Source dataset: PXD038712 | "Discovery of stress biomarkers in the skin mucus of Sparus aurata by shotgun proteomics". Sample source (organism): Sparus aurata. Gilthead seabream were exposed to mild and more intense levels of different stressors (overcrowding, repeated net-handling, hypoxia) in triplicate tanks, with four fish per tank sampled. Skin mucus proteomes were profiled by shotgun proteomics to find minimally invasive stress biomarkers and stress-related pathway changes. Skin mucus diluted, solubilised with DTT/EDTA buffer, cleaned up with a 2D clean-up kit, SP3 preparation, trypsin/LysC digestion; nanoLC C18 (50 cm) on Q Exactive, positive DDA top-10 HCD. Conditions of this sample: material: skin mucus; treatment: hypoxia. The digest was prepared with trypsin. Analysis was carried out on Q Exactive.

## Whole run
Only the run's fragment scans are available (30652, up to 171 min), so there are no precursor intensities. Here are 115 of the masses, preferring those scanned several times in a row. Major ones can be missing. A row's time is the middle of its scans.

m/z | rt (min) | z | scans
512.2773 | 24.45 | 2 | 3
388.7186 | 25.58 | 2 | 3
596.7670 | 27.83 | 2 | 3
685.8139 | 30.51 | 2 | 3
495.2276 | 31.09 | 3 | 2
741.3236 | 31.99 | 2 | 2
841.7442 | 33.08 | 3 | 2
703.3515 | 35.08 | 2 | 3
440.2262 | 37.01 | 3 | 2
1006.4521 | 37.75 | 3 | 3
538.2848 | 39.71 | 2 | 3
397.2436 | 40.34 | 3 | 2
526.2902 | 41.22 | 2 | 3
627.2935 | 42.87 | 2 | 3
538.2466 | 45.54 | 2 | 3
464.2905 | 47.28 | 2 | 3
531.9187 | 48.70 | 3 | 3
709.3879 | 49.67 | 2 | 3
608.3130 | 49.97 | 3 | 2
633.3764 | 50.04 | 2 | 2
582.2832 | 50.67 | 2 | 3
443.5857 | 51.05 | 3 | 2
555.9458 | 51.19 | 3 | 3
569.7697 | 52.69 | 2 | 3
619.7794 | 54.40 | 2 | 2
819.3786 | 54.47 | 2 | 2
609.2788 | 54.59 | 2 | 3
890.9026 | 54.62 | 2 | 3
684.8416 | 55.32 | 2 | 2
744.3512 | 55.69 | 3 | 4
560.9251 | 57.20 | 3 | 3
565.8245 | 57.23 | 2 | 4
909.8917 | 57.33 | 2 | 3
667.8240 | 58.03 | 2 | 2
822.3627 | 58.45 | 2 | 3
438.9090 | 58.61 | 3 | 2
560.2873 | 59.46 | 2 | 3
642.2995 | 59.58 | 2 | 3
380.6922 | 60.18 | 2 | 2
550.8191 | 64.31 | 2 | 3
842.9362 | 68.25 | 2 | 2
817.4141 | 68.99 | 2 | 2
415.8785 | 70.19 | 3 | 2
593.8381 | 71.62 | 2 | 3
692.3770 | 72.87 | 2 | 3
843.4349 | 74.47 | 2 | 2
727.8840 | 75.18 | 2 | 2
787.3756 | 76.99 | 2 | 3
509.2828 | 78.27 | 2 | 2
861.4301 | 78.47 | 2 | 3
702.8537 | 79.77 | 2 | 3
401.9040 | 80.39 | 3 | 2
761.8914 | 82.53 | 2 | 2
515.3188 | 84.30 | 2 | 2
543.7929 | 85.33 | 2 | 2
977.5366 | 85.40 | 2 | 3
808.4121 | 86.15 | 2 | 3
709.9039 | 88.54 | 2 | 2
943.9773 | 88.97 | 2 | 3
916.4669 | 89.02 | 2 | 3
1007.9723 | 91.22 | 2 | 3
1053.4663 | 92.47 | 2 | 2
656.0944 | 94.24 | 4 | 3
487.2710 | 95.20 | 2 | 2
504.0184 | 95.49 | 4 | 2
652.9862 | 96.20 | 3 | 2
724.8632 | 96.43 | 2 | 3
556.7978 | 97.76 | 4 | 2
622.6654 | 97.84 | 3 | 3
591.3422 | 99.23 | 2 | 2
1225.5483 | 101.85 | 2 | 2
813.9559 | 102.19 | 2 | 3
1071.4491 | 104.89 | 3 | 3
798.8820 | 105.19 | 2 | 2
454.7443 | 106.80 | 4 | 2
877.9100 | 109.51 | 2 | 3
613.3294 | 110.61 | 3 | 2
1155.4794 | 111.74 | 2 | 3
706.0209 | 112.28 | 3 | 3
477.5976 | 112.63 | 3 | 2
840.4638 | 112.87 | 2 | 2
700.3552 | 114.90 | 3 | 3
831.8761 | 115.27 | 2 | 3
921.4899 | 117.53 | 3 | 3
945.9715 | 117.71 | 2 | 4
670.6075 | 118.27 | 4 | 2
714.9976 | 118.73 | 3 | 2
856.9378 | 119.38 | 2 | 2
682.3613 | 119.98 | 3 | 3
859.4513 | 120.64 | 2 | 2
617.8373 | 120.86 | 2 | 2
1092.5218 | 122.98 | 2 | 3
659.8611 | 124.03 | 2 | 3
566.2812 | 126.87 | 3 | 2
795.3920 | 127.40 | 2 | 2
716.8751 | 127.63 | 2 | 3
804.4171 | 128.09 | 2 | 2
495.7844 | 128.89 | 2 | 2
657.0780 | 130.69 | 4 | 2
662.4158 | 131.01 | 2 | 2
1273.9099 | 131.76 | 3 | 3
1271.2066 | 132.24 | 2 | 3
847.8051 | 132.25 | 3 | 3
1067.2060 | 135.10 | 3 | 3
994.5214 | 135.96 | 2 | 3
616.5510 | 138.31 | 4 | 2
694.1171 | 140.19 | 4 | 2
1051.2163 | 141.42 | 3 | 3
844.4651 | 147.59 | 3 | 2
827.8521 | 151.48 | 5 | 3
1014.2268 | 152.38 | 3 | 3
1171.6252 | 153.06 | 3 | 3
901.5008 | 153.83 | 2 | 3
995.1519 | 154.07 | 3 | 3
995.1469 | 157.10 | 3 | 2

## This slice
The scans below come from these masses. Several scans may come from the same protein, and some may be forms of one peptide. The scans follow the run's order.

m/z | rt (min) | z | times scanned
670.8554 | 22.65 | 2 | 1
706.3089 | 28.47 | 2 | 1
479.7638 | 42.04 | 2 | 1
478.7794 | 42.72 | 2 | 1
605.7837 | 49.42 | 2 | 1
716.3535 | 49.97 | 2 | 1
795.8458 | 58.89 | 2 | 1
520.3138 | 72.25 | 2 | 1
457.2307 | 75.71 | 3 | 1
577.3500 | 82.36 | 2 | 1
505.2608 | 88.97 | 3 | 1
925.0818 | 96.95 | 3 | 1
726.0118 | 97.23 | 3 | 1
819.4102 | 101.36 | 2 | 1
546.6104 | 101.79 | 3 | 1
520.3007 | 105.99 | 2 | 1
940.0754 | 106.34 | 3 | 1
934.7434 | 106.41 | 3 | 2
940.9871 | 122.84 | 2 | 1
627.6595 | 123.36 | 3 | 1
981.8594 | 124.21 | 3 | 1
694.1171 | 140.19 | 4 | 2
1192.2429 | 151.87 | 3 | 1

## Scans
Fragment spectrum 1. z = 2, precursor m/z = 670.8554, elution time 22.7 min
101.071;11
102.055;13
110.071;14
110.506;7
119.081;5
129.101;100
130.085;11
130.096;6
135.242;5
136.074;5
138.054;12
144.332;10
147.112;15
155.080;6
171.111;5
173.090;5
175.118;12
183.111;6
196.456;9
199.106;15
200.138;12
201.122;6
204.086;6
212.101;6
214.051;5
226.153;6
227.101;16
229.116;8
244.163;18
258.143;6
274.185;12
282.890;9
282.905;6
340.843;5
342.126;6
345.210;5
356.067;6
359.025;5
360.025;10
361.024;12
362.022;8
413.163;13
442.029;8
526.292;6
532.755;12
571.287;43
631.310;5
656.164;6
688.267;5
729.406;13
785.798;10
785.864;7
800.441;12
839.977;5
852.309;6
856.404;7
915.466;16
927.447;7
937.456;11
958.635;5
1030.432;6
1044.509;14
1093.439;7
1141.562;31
Fragment ions: {"102.06": "immonium E", "129.10": "y1-H2O", "130.09": "y1-NH3", "147.11": "y1", "183.11": "b2-NH3", "200.14": "b2", "226.15": "y2-H2O", "244.16": "y2", "342.13": "PED internal", "345.21": "y3", "413.16": "PEDA internal", "571.29": "y11²⁺", "729.41": "y7", "800.44": "y8", "915.47": "y9", "1044.51": "y10", "1141.56": "y11"}
Rank 1: AKPEDAPSVTTPK, 99%
Source protein: RB binding protein 6, ubiquitin ligase (RBBP6, A0A671V6H2)

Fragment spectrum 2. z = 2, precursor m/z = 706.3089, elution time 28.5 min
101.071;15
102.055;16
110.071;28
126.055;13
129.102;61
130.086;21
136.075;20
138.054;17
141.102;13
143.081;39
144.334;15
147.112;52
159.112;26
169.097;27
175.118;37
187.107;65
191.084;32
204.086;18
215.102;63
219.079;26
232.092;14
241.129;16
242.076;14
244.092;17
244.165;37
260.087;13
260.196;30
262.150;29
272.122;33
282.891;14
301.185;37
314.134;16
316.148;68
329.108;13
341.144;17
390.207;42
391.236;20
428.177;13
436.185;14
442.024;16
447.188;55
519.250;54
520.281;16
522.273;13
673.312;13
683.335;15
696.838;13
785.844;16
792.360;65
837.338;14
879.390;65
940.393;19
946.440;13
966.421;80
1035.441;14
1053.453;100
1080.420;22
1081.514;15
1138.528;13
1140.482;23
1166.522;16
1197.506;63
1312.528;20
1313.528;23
Fragment ions: {"101.07": "immonium Q", "102.06": "immonium E", "175.12": "y1", "187.11": "a2", "215.10": "b2", "232.09": "GSS internal", "242.08": "DGS-H2O internal", "260.09": "DGS internal", "262.15": "y2", "272.12": "b3", "341.14": "b4-H2O", "390.21": "y3", "428.18": "b5-H2O", "519.25": "y4", "792.36": "y6", "879.39": "y7", "966.42": "y8", "1035.44": "y9-H2O", "1053.45": "y9", "1140.48": "y10", "1197.51": "y11", "1312.53": "y12", "1313.53": "y12 iso1"}
Rank 1: VDGSSSSSWEQSR, 99%
Source protein: a variant or close relative of Ig-like domain-containing protein (A0A671TI55)

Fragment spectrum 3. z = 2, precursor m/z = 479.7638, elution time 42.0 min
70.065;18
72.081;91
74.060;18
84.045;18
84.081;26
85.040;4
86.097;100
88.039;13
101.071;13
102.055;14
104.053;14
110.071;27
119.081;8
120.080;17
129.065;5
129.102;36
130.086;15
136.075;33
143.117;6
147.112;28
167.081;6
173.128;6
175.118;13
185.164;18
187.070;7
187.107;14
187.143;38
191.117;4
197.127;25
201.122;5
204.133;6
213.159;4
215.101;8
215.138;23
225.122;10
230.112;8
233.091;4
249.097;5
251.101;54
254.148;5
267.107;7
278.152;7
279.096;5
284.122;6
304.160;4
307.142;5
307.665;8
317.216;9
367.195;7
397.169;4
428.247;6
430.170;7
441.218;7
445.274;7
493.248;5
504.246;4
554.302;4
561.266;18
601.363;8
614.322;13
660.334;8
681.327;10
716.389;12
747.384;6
Fragment ions: {"72.08": "immonium V", "84.05": "immonium E-H2O", "84.08": "immonium K-NH3", "86.10": "immonium L/I", "88.04": "immonium D", "101.07": "immonium Q", "102.06": "a1", "129.10": "y1-H2O", "130.09": "y1-NH3", "147.11": "y1", "215.14": "a2", "225.12": "b2-H2O", "317.22": "y3", "397.17": "b4-H2O", "428.25": "y4-NH3", "445.27": "y4", "601.36": "y6", "716.39": "y7"}
Rank 1: ELDGVQGIK, 99%
Source protein: Dehydrogenase/reductase SDR family member 6 (BDH2, A0A671WXL2)

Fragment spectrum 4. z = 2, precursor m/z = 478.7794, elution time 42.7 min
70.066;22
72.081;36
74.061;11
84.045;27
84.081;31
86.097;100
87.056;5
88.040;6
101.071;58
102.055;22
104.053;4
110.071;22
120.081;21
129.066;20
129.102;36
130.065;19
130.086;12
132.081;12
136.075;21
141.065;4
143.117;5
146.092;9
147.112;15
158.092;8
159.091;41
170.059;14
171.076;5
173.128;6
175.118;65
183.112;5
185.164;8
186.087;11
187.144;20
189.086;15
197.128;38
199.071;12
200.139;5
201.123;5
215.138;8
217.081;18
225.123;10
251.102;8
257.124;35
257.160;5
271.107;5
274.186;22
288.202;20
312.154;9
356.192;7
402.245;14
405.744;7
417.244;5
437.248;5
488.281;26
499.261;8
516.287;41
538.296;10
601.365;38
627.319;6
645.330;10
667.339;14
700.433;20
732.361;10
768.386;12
Fragment ions: {"72.08": "immonium V", "84.05": "immonium E-H2O", "86.10": "immonium L/I", "101.07": "a2", "102.06": "immonium E", "129.07": "b2", "158.09": "y1-NH3", "175.12": "y1", "257.12": "b3", "288.20": "y2", "356.19": "b4", "405.74": "y7-H2O²⁺", "417.24": "y3", "488.28": "y4", "601.37": "y5", "700.43": "y6"}
Rank 1: AGQVIAEIR, 99%
Source protein: Dynamin-1-like protein (DNM1L, A0A671VDK2)
Apparently also in the isolation window: WTETYVR/2 at m/z 477.74, with y2 274.19, y3 437.25, y4 538.30, y5 667.34, y6 768.39

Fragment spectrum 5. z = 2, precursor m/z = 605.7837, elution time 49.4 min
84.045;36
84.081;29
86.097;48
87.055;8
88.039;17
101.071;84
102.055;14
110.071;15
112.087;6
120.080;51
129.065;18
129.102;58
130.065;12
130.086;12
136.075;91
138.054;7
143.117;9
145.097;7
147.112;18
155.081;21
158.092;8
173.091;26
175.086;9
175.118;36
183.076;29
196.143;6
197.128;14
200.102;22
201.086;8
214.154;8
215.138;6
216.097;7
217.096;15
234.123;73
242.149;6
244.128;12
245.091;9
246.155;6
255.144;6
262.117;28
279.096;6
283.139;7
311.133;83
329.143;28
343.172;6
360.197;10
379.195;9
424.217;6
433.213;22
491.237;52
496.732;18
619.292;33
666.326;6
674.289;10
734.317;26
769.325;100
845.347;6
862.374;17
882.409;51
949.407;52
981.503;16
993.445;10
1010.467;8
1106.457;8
Fragment ions: {"84.05": "immonium E-H2O", "86.10": "immonium L/I", "87.06": "immonium N", "88.04": "immonium D", "101.07": "immonium Q", "102.06": "a1", "112.09": "immonium R-NH3", "136.08": "immonium Y", "158.09": "y1-NH3", "173.09": "a2", "175.12": "y1", "183.08": "b2-H2O", "200.10": "AQ internal", "201.09": "b2", "214.15": "QL-CO internal", "242.15": "QL internal", "246.16": "y2", "279.10": "YD internal", "311.13": "b3-H2O", "329.14": "b3", "343.17": "y3-NH3", "360.20": "y3", "424.22": "b4-H2O", "491.24": "y4", "496.73": "y8-H2O²⁺", "769.33": "y6", "882.41": "y7", "993.45": "y8-NH3", "1010.47": "y8"}
Rank 1: EAQLYDMNAR, 90%
Source protein: N-acetyl-alpha-glucosaminidase (NAGLU, A0A671V3V6)
Apparently also in the isolation window: NFSQDWSNGR/2 at m/z 605.76, with b2 262.12, y4 433.21, y5 619.29, y6 734.32, y7 862.37, y8 949.41

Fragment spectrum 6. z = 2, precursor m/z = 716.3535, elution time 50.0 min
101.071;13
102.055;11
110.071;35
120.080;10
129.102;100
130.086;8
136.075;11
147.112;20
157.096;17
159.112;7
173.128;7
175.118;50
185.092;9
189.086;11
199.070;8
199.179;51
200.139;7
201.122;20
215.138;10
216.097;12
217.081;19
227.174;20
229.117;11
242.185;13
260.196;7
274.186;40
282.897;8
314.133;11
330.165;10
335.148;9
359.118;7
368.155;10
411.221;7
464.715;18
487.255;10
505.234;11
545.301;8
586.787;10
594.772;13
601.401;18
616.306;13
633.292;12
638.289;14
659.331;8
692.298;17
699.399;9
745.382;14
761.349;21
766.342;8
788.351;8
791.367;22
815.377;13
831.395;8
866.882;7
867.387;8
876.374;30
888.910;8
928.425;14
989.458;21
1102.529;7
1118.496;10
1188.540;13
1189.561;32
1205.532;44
Fragment ions: {"101.07": "immonium Q", "102.06": "immonium E", "175.12": "y1", "199.18": "a2", "227.17": "b2", "330.17": "LSE internal", "505.23": "y4", "633.29": "y5", "761.35": "y6", "876.37": "y7", "989.46": "y8", "1118.50": "y9", "1205.53": "y10"}
Rank 1: LLSELDQQSNER, 90%
Source protein: Double-stranded RNA-binding protein Staufen homolog 1 (STAU1, A0A671U064)

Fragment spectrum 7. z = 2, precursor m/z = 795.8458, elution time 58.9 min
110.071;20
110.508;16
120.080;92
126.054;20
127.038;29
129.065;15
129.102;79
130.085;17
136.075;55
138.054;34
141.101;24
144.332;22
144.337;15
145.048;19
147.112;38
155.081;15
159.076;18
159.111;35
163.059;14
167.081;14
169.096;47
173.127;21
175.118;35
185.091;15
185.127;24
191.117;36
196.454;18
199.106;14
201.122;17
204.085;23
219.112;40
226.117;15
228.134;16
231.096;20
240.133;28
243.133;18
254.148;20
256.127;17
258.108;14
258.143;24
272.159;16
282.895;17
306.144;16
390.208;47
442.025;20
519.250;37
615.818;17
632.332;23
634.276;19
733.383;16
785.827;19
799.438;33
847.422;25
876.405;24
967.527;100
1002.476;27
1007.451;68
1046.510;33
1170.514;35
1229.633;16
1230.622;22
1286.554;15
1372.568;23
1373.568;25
Fragment ions: {"120.08": "immonium F", "136.08": "immonium Y", "175.12": "y1", "191.12": "a2", "219.11": "b2", "306.14": "b3", "390.21": "y4", "519.25": "y5", "632.33": "y6", "733.38": "y7", "847.42": "y8", "1007.45": "y9", "1170.51": "y10", "1372.57": "y12", "1373.57": "y12 iso1"}
Rank 1: FASDYC[Carbamidomethyl]NTIEGTGR, 99%
Source protein: a variant or close relative of Dynamin-1-like protein (DNM1L, A0A671VDK2)

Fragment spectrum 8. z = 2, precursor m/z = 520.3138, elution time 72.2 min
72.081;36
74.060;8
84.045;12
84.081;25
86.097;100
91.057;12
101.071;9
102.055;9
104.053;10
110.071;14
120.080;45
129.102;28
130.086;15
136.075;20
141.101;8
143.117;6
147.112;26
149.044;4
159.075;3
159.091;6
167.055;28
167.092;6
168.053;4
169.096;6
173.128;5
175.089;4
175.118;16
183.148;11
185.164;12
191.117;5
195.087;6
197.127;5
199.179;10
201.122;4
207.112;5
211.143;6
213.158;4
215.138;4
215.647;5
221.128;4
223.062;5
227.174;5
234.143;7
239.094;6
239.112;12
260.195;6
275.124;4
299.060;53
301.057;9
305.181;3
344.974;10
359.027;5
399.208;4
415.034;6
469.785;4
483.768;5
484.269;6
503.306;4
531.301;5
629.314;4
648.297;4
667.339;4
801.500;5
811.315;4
Fragment ions: {"74.06": "a1", "84.08": "immonium K-NH3", "86.10": "immonium L/I", "110.07": "immonium H", "129.10": "y1-H2O", "130.09": "y1-NH3", "147.11": "y1", "239.11": "b2", "260.20": "y2", "469.79": "y8²⁺", "667.34": "b6", "801.50": "y7"}
Rank 1: THLSDIILK, 90%
Source protein: Protein RRP5 homolog (PDCD11, A0A671UAU2)

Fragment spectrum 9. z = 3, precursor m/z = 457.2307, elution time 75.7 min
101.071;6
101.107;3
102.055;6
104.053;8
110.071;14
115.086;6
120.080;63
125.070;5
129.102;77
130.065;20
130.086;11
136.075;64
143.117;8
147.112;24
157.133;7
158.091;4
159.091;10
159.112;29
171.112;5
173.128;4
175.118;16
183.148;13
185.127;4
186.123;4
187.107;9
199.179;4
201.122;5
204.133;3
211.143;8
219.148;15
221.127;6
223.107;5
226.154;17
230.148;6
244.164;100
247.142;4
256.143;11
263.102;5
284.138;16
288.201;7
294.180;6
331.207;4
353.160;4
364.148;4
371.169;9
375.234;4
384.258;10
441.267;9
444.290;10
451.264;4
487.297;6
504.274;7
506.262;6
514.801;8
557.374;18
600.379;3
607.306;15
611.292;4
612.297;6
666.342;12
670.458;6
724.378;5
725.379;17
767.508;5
Fragment ions: {"101.11": "immonium K", "120.08": "immonium F", "129.10": "y1-H2O", "130.09": "y1-NH3", "136.08": "immonium Y", "147.11": "y1", "159.09": "immonium W", "226.15": "y2-H2O", "230.15": "b2", "244.16": "y2", "353.16": "PWS-H2O internal", "364.15": "TFD internal", "371.17": "PWS internal", "506.26": "y4", "607.31": "y5"}
Rank 1: TKPWSYTFDPK, 99%
Source protein: glycogenin glucosyltransferase (GYG1, A0A671XNK9)

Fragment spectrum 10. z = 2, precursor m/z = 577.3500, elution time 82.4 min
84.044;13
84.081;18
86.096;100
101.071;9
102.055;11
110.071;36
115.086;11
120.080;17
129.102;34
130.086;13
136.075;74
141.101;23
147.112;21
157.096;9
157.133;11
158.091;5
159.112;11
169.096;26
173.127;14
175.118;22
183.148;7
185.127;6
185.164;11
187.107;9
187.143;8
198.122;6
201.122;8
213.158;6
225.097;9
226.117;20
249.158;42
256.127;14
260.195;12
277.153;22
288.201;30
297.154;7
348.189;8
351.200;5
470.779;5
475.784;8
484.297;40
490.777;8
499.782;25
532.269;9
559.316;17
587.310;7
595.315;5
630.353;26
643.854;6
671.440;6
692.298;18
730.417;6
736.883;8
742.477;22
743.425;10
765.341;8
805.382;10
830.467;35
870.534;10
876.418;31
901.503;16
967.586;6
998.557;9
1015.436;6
Fragment ions: {"84.04": "immonium Q-NH3", "84.08": "immonium K-NH3", "86.10": "immonium L/I", "101.07": "immonium Q", "129.10": "y1-H2O", "130.09": "y1-NH3", "147.11": "y1", "159.11": "a2", "169.10": "b2-H2O", "187.11": "b2", "260.20": "y2", "297.15": "PQA internal", "475.78": "y9-NH3²⁺", "484.30": "y9²⁺", "595.32": "PQALNA internal", "671.44": "y6", "742.48": "y7", "870.53": "y8", "967.59": "y9"}
Rank 1: VSPQALNAIIK, 99%
Source protein: Grancalcin (GCA, A0A671YC44)
Apparently also in the isolation window: YLAIC[Carbamidomethyl]EDLR/2 at m/z 576.79, with y1 175.12, b2 277.15, y2 288.20, b3 348.19, y4 532.27, y5 692.30, y6 805.38, y7 876.42

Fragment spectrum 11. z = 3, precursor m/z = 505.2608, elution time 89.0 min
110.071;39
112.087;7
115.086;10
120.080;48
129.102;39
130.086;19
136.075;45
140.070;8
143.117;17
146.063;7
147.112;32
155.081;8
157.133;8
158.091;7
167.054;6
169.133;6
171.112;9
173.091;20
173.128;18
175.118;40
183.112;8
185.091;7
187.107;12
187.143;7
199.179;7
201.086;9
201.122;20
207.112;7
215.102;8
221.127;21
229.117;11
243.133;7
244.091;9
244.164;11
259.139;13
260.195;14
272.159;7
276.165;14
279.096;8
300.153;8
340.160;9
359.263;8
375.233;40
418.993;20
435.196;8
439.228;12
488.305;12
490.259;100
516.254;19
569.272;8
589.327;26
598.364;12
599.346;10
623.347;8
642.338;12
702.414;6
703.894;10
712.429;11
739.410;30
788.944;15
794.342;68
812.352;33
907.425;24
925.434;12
Fragment ions: {"112.09": "immonium R-NH3", "120.08": "immonium F", "136.08": "immonium Y", "158.09": "y1-NH3", "173.13": "VT-CO internal", "175.12": "y1", "183.11": "VT-H2O internal", "187.11": "VD-CO internal", "201.12": "VT internal", "215.10": "VD internal", "229.12": "DL internal", "259.14": "y2-NH3", "276.17": "y2", "279.10": "YD internal", "340.16": "b5-H2O²⁺", "375.23": "y3", "435.20": "RYD internal", "490.26": "y4", "516.25": "b4-H2O", "589.33": "y5", "642.34": "y10²⁺", "702.41": "y6", "794.34": "b6-H2O", "812.35": "b6", "907.43": "b7-H2O", "925.43": "b7"}
Rank 1: ETFRYDLVDVTR, 99%
Source protein: N-acetyl-alpha-glucosaminidase (NAGLU, A0A671V3V6)

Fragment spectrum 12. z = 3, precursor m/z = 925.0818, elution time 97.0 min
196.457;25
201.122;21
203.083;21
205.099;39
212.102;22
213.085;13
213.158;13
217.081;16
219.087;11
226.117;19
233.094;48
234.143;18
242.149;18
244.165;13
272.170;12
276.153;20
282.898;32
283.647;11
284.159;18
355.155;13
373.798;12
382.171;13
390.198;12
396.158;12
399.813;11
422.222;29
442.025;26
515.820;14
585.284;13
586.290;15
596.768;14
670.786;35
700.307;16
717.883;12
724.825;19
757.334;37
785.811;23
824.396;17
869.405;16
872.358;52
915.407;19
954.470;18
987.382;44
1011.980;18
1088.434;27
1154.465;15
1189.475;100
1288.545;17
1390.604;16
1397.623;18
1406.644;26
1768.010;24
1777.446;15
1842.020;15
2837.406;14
Fragment ions: -
Rank 1: no reliable match

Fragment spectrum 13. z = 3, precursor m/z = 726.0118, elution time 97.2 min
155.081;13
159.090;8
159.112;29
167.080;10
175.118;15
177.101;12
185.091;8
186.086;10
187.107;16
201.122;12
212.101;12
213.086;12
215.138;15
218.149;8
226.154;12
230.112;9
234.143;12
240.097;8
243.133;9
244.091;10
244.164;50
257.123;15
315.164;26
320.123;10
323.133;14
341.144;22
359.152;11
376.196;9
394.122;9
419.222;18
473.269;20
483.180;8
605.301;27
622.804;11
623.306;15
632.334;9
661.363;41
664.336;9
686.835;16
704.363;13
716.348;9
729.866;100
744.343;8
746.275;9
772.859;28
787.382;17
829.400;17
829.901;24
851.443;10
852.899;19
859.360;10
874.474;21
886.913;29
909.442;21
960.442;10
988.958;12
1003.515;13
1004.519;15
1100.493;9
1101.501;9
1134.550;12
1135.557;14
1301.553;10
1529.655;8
Fragment ions: {"175.12": "y1", "213.09": "b2-H2O", "341.14": "b3-H2O", "359.15": "b3", "664.34": "y6", "729.87": "y13²⁺", "787.38": "y14²⁺", "852.90": "y15²⁺", "909.44": "y16²⁺"}
Rank 1: ETQLMDPSLRPEDAAAFER, 90%
Source protein: Protein RRP5 homolog (PDCD11, A0A671UAU2)
Apparently also in the isolation window: SVQMEGLVWGQSK/2 at m/z 724.86, with b2 187.11, y2 234.14, b3 315.16, y4 419.22, y5 605.30, y8 874.47, y9 1003.52, y10 1134.55

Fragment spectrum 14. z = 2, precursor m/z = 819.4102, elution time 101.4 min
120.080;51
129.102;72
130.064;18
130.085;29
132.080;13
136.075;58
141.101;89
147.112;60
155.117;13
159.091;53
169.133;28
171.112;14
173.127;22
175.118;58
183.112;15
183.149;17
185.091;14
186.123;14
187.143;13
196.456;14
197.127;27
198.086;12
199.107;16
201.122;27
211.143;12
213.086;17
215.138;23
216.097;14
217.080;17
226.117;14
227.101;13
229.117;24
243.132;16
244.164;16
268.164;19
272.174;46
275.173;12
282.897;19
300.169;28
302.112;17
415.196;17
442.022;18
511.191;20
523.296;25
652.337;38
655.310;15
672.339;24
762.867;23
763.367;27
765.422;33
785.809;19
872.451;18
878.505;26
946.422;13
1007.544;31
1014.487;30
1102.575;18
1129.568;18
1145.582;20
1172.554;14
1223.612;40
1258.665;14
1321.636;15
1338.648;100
Fragment ions: {"136.08": "immonium Y", "159.09": "immonium W", "175.12": "y1", "272.17": "a2", "300.17": "b2", "415.20": "b3", "523.30": "y4", "652.34": "y5", "762.87": "y12²⁺", "763.37": "y12²⁺ iso1", "765.42": "y6", "878.51": "y7", "1007.54": "y8", "1223.61": "y10", "1338.65": "y11"}
Rank 1: IWDSEELLEGYKR, 99%
Source protein: Asparagine--tRNA ligase, cytoplasmic (NARS1, A0A671V3Q9)

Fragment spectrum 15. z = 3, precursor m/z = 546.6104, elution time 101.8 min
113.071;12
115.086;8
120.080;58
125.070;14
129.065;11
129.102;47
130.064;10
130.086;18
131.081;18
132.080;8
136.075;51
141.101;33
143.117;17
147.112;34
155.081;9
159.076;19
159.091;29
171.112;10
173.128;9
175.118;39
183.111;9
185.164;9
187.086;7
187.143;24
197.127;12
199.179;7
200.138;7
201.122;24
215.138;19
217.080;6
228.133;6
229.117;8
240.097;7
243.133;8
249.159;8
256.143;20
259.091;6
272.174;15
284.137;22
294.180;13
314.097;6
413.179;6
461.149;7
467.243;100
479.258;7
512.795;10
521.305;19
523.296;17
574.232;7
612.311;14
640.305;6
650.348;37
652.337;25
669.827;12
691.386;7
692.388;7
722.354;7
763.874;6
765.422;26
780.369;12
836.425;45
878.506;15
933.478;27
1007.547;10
Same neutral mass as scan 14, in a different charge state and at about the same time. Shared peaks include scan 14's y1, y4, y5, y6, y7 and y8.
Fragment ions: {"136.08": "immonium Y", "159.09": "immonium W", "175.12": "y1", "272.17": "a2", "461.15": "DSEE internal", "523.30": "y4", "612.31": "y10²⁺", "652.34": "y5", "669.83": "y11²⁺", "765.42": "y6", "878.51": "y7", "1007.55": "y8"}
Rank 1: IWDSEELLEGYKR, 99%
Source protein: Asparagine--tRNA ligase, cytoplasmic (NARS1, A0A671V3Q9)

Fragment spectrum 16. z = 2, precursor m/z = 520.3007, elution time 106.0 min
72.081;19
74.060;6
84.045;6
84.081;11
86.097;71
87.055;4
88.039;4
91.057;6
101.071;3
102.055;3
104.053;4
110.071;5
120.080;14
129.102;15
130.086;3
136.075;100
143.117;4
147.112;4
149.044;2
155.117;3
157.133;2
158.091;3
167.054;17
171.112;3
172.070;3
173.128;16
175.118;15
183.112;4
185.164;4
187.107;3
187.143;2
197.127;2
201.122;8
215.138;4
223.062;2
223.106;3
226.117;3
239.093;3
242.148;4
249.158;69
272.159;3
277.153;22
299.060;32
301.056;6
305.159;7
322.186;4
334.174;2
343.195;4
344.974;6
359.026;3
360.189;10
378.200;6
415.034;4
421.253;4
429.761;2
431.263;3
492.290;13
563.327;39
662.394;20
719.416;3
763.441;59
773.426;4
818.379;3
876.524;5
Fragment ions: {"84.05": "immonium Q-NH3", "86.10": "immonium L/I", "101.07": "immonium Q", "120.08": "immonium F", "136.08": "immonium Y", "158.09": "y1-NH3", "173.13": "LS-CO internal", "175.12": "y1", "183.11": "LS-H2O internal", "201.12": "LS internal", "242.15": "LQ internal", "249.16": "a2", "277.15": "b2", "305.16": "y2-NH3", "322.19": "y2", "429.76": "y7-H2O²⁺", "563.33": "y4", "763.44": "y6", "876.52": "y7"}
Rank 1: YLSLQLFR, 95%
Source protein: non-specific serine/threonine protein kinase (LOC115575871, A0A671WXM7)

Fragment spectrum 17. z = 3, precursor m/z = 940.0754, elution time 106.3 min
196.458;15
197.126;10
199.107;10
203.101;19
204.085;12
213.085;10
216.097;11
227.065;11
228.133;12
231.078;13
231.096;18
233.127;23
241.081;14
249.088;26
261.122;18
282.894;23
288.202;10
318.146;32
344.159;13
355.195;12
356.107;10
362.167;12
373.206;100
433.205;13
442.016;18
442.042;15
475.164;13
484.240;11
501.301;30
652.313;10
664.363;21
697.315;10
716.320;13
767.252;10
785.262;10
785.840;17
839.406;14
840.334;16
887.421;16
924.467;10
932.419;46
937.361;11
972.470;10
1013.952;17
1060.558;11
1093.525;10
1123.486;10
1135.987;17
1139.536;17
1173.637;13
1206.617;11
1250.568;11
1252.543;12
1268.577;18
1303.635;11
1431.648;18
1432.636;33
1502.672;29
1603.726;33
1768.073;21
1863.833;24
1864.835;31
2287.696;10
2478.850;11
Fragment ions: {"203.10": "TE-CO internal", "213.09": "TE-H2O internal", "231.08": "M[Oxidation]T-H2O internal", "231.10": "TE internal", "233.13": "YP-CO internal", "249.09": "M[Oxidation]T internal", "261.12": "YP internal", "318.15": "b3", "344.16": "PYT-H2O internal", "355.20": "y3-H2O", "362.17": "PYT internal", "373.21": "y3", "433.21": "PYTA internal", "475.16": "TEED internal", "484.24": "b5-CH4SO", "501.30": "y4", "664.36": "y5", "716.32": "y11²⁺", "932.42": "y15²⁺", "937.36": "b8-H2O", "1013.95": "y16²⁺", "1135.99": "y18²⁺", "1139.54": "y9", "1250.57": "y10-H2O", "1268.58": "y10", "1431.65": "y11", "1502.67": "y12", "1603.73": "y13", "1863.83": "y15", "1864.84": "y15 iso1"}
Rank 1: GLM[Oxidation]TEEDYPYTAYEDTC[Carbamidomethyl]VYKPEK, 99%
Source protein: Pro-cathepsin H (CTSH, A0A671XI91)

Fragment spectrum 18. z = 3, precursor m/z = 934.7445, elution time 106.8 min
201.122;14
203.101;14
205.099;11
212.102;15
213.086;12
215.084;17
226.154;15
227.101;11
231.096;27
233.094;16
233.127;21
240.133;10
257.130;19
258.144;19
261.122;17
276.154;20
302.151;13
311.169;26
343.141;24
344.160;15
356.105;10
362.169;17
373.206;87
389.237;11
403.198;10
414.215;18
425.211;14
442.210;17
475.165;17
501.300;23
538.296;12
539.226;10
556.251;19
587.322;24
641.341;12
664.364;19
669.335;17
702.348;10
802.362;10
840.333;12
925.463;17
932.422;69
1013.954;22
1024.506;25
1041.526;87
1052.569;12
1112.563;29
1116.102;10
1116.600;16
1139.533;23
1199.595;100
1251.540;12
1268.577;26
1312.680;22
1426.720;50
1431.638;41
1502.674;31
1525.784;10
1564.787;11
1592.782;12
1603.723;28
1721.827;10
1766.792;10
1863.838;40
Relative to scan 17, the neutral mass is about 15.99 Da lighter. Shared peaks include that scan's y9, y10, y11, y12, y13, y15, y15²⁺ and y16²⁺. Moved by the same mass: scan 17's b3 to 302.15.
Fragment ions: {"258.14": "y2-H2O", "276.15": "y2", "302.15": "b3", "344.16": "PYT-H2O internal", "362.17": "PYT internal", "373.21": "y3", "403.20": "b4", "475.17": "TEED internal", "501.30": "y4", "664.36": "y5", "802.36": "y13²⁺", "932.42": "y15²⁺", "1013.95": "y16²⁺", "1024.51": "y8", "1139.53": "y9", "1251.54": "y10-NH3", "1268.58": "y10", "1431.64": "y11", "1502.67": "y12", "1603.72": "y13", "1766.79": "y14", "1863.84": "y15"}
Rank 1: GLMTEEDYPYTAYEDTC[Carbamidomethyl]VYKPEK, 99%
Source protein: Pro-cathepsin H (CTSH, A0A671XI91)

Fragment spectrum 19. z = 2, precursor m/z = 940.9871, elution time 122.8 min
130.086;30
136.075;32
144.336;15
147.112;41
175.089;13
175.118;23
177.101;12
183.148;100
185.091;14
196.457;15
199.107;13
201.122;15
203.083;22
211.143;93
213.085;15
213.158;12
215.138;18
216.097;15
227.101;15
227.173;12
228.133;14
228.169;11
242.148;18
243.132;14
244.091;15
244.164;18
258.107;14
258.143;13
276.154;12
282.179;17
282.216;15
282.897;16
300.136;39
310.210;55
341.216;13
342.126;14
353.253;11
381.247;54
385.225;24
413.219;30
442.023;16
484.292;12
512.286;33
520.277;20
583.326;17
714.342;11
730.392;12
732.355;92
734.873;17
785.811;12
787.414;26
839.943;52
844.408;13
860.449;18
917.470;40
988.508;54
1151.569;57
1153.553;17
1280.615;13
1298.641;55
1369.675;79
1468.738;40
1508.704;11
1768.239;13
Fragment ions: {"130.09": "y1-NH3", "136.08": "immonium Y", "147.11": "y1", "175.09": "a2", "183.15": "PI-CO internal", "185.09": "PD-CO internal", "203.08": "b2", "211.14": "PI internal", "213.09": "PD internal", "213.16": "IV internal", "215.14": "LE-CO internal", "243.13": "LE internal", "258.14": "y2-H2O", "276.15": "y2", "282.18": "API internal", "300.14": "b3", "310.21": "PIV internal", "381.25": "APIV internal", "385.23": "a4", "413.22": "b4", "484.29": "a5", "512.29": "b5", "520.28": "y4", "583.33": "b6", "714.34": "y6-H2O", "730.39": "b7", "732.36": "y6", "734.87": "y13²⁺", "839.94": "y15²⁺", "860.45": "y7", "917.47": "y8", "988.51": "y9", "1151.57": "y10", "1298.64": "y11", "1369.68": "y12", "1468.74": "y13"}
Rank 1: MAPIVAFYAGKPDMLEK, 99%
Source protein: Selenoprotein J (selenoj, A0A671Y2R8)

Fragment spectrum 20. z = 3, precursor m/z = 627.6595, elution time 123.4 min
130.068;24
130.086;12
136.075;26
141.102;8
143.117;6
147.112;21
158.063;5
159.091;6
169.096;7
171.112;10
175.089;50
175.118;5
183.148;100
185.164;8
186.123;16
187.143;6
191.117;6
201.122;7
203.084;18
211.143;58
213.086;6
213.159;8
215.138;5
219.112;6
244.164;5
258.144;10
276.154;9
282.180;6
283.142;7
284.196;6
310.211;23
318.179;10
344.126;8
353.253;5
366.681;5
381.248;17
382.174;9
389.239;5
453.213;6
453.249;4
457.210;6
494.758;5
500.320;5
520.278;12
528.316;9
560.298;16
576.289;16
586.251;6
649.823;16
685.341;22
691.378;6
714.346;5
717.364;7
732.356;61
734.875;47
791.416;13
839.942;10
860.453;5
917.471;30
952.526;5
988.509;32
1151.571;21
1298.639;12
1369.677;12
Same neutral mass as scan 19, in a different charge state. Recurring here: that scan's y7, y8, y9, y10, y11, y12, y13²⁺ and y15²⁺.
Fragment ions: {"130.07": "y2-NH3²⁺", "130.09": "y1-NH3", "136.08": "immonium Y", "141.10": "AP-CO internal", "143.12": "VA-CO internal", "147.11": "y1", "169.10": "AP internal", "171.11": "VA internal", "175.09": "a2", "183.15": "PI-CO internal", "185.16": "IV-CO internal", "186.12": "GK internal", "191.12": "AF-CO internal", "203.08": "b2", "211.14": "PI internal", "213.09": "PD internal", "213.16": "IV internal", "219.11": "AF internal", "258.14": "y2-H2O", "276.15": "y2", "282.18": "API internal", "284.20": "IVA internal", "310.21": "PIV internal", "318.18": "VAF internal", "344.13": "PDM internal", "366.68": "y6²⁺", "381.25": "APIV internal", "382.17": "AFY internal", "389.24": "y3", "453.21": "AFYA internal", "457.21": "PDML internal", "494.76": "y9²⁺", "520.28": "y4", "528.32": "PIVAF internal", "560.30": "y15³⁺", "576.29": "y10²⁺", "586.25": "PDMLE internal", "649.82": "y11²⁺", "685.34": "y12²⁺", "691.38": "PIVAFY internal", "714.35": "y6-H2O", "732.36": "y6", "734.88": "y13²⁺", "791.42": "y14²⁺", "839.94": "y15²⁺", "860.45": "y7", "917.47": "y8", "988.51": "y9", "1151.57": "y10", "1298.64": "y11", "1369.68": "y12"}
Rank 1: MAPIVAFYAGKPDMLEK, 99%
Source protein: Selenoprotein J (selenoj, A0A671Y2R8)

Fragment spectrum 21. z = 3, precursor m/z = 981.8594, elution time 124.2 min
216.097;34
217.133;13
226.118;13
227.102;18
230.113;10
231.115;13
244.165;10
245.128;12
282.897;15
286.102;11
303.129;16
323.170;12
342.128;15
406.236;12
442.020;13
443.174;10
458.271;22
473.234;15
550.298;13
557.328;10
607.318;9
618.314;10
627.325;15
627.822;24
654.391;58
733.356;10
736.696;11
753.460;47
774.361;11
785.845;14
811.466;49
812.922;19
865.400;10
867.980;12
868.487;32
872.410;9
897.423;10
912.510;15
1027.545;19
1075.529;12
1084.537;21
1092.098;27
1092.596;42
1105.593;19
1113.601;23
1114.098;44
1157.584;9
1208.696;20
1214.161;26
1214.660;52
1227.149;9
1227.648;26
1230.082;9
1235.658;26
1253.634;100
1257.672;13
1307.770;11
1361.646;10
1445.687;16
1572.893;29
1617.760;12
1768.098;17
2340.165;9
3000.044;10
Fragment ions: {"303.13": "SQS internal", "458.27": "y4", "473.23": "b5", "654.39": "y6", "753.46": "y7", "774.36": "b15-NH3²⁺", "868.49": "y8", "1113.60": "y21²⁺", "1114.10": "y21²⁺ iso1", "1208.70": "y11", "1227.15": "y23-NH3²⁺", "1227.65": "y23-NH3²⁺ iso1", "1235.66": "y23²⁺", "1307.77": "y12", "1572.89": "y15", "1617.76": "b16-H2O"}
Rank 1: AVSQSPFPSSPQ[Deamidated]RGHAVNLLDVPVPVSR with an M+1 precursor, 85%
Source protein: Dynamin-1-like protein (DNM1L, A0A671VDK2)

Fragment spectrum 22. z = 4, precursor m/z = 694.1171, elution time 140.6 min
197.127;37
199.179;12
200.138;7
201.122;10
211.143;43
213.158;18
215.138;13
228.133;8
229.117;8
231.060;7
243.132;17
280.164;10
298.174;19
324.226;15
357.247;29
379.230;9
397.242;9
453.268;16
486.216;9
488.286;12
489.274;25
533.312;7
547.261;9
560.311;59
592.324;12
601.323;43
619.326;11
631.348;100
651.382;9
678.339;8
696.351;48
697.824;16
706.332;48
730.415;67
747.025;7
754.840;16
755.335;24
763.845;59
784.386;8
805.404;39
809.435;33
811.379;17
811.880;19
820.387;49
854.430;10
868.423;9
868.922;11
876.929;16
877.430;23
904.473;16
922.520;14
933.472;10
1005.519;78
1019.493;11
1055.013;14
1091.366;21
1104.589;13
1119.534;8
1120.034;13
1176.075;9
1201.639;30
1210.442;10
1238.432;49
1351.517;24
Fragment ions: -
Rank 1: no peptide assigned

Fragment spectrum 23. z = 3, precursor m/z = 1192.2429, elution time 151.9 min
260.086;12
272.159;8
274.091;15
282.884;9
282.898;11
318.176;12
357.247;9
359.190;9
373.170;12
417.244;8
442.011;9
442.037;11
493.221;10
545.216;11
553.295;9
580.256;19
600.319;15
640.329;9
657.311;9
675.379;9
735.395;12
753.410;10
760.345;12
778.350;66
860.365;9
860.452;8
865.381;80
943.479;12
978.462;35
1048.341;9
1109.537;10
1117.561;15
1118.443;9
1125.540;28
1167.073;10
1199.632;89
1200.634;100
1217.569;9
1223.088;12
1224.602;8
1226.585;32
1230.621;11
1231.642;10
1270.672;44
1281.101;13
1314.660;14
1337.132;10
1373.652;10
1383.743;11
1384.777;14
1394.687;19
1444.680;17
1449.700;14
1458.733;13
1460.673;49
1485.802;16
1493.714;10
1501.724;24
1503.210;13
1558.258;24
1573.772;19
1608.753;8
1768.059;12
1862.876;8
Fragment ions: {"260.09": "SGD internal", "373.17": "SPTS internal", "493.22": "y5", "545.22": "PTSSGD internal", "553.30": "b6-H2O", "580.26": "y6", "640.33": "b7-H2O", "753.41": "b8-H2O", "760.35": "y8-H2O", "778.35": "y8", "865.38": "y9", "978.46": "y10", "1125.54": "y11", "1226.59": "y12", "1373.65": "y13", "1460.67": "b14", "1493.71": "y27-H2O²⁺", "1573.77": "y15", "1608.75": "y29-H2O²⁺"}
Rank 1: ALVGTESISENDPFWNQLISFTFISPTSSGDSK, 90%
Source protein: Dymeclin (DYM, A0A671VZQ2)

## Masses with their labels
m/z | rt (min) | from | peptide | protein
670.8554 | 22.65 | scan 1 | AKPEDAPSVTTPK | RBBP6
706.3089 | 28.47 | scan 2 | VDGSSSSSWEQSR | a variant or close relative of Ig-like domain-containing protein (A0A671TI55)
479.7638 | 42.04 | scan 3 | ELDGVQGIK | BDH2
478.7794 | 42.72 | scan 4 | AGQVIAEIR | DNM1L
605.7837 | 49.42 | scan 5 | EAQLYDMNAR | NAGLU
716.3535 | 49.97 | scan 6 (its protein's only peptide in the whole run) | LLSELDQQSNER | STAU1 (rests on one peptide)
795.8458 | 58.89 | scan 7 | FASDYC[Carbamidomethyl]NTIEGTGR | a variant or close relative of DNM1L
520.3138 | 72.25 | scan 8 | THLSDIILK | PDCD11
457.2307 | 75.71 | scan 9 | TKPWSYTFDPK | GYG1
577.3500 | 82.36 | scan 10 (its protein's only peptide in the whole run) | VSPQALNAIIK | GCA (rests on one peptide)
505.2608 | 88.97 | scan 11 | ETFRYDLVDVTR | NAGLU
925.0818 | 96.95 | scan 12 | unknown | -
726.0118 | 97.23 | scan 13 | ETQLMDPSLRPEDAAAFER | PDCD11
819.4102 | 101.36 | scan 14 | IWDSEELLEGYKR | NARS1
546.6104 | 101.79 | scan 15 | IWDSEELLEGYKR | NARS1
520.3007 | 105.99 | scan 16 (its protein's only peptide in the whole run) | YLSLQLFR | non-specific serine/threonine protein kinase (A0A671WXM7) (rests on one peptide)
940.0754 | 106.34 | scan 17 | GLM[Oxidation]TEEDYPYTAYEDTC[Carbamidomethyl]VYKPEK | CTSH
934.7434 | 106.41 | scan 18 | GLMTEEDYPYTAYEDTC[Carbamidomethyl]VYKPEK | CTSH
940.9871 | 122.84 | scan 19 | MAPIVAFYAGKPDMLEK | selenoj
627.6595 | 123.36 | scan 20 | MAPIVAFYAGKPDMLEK | selenoj
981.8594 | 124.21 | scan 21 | AVSQSPFPSSPQ[Deamidated]RGHAVNLLDVPVPVSR with an M+1 precursor | DNM1L
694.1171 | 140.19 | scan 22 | unknown | -
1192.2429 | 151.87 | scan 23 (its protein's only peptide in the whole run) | ALVGTESISENDPFWNQLISFTFISPTSSGDSK | DYM (rests on one peptide)

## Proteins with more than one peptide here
- Scans 4, 7 and 21: 3 peptides of Dynamin-1-like protein (DNM1L, A0A671VDK2) or of its close relatives.
- Scans 5 and 11: 2 peptides of N-acetyl-alpha-glucosaminidase (NAGLU, A0A671V3V6). These scans cover residues 448-459 and 528-537 of its 636 residues.
- Scans 8 and 13: 2 peptides of Protein RRP5 homolog (PDCD11, A0A671UAU2). These scans cover residues 488-496 and 1532-1550 of its 1811 residues.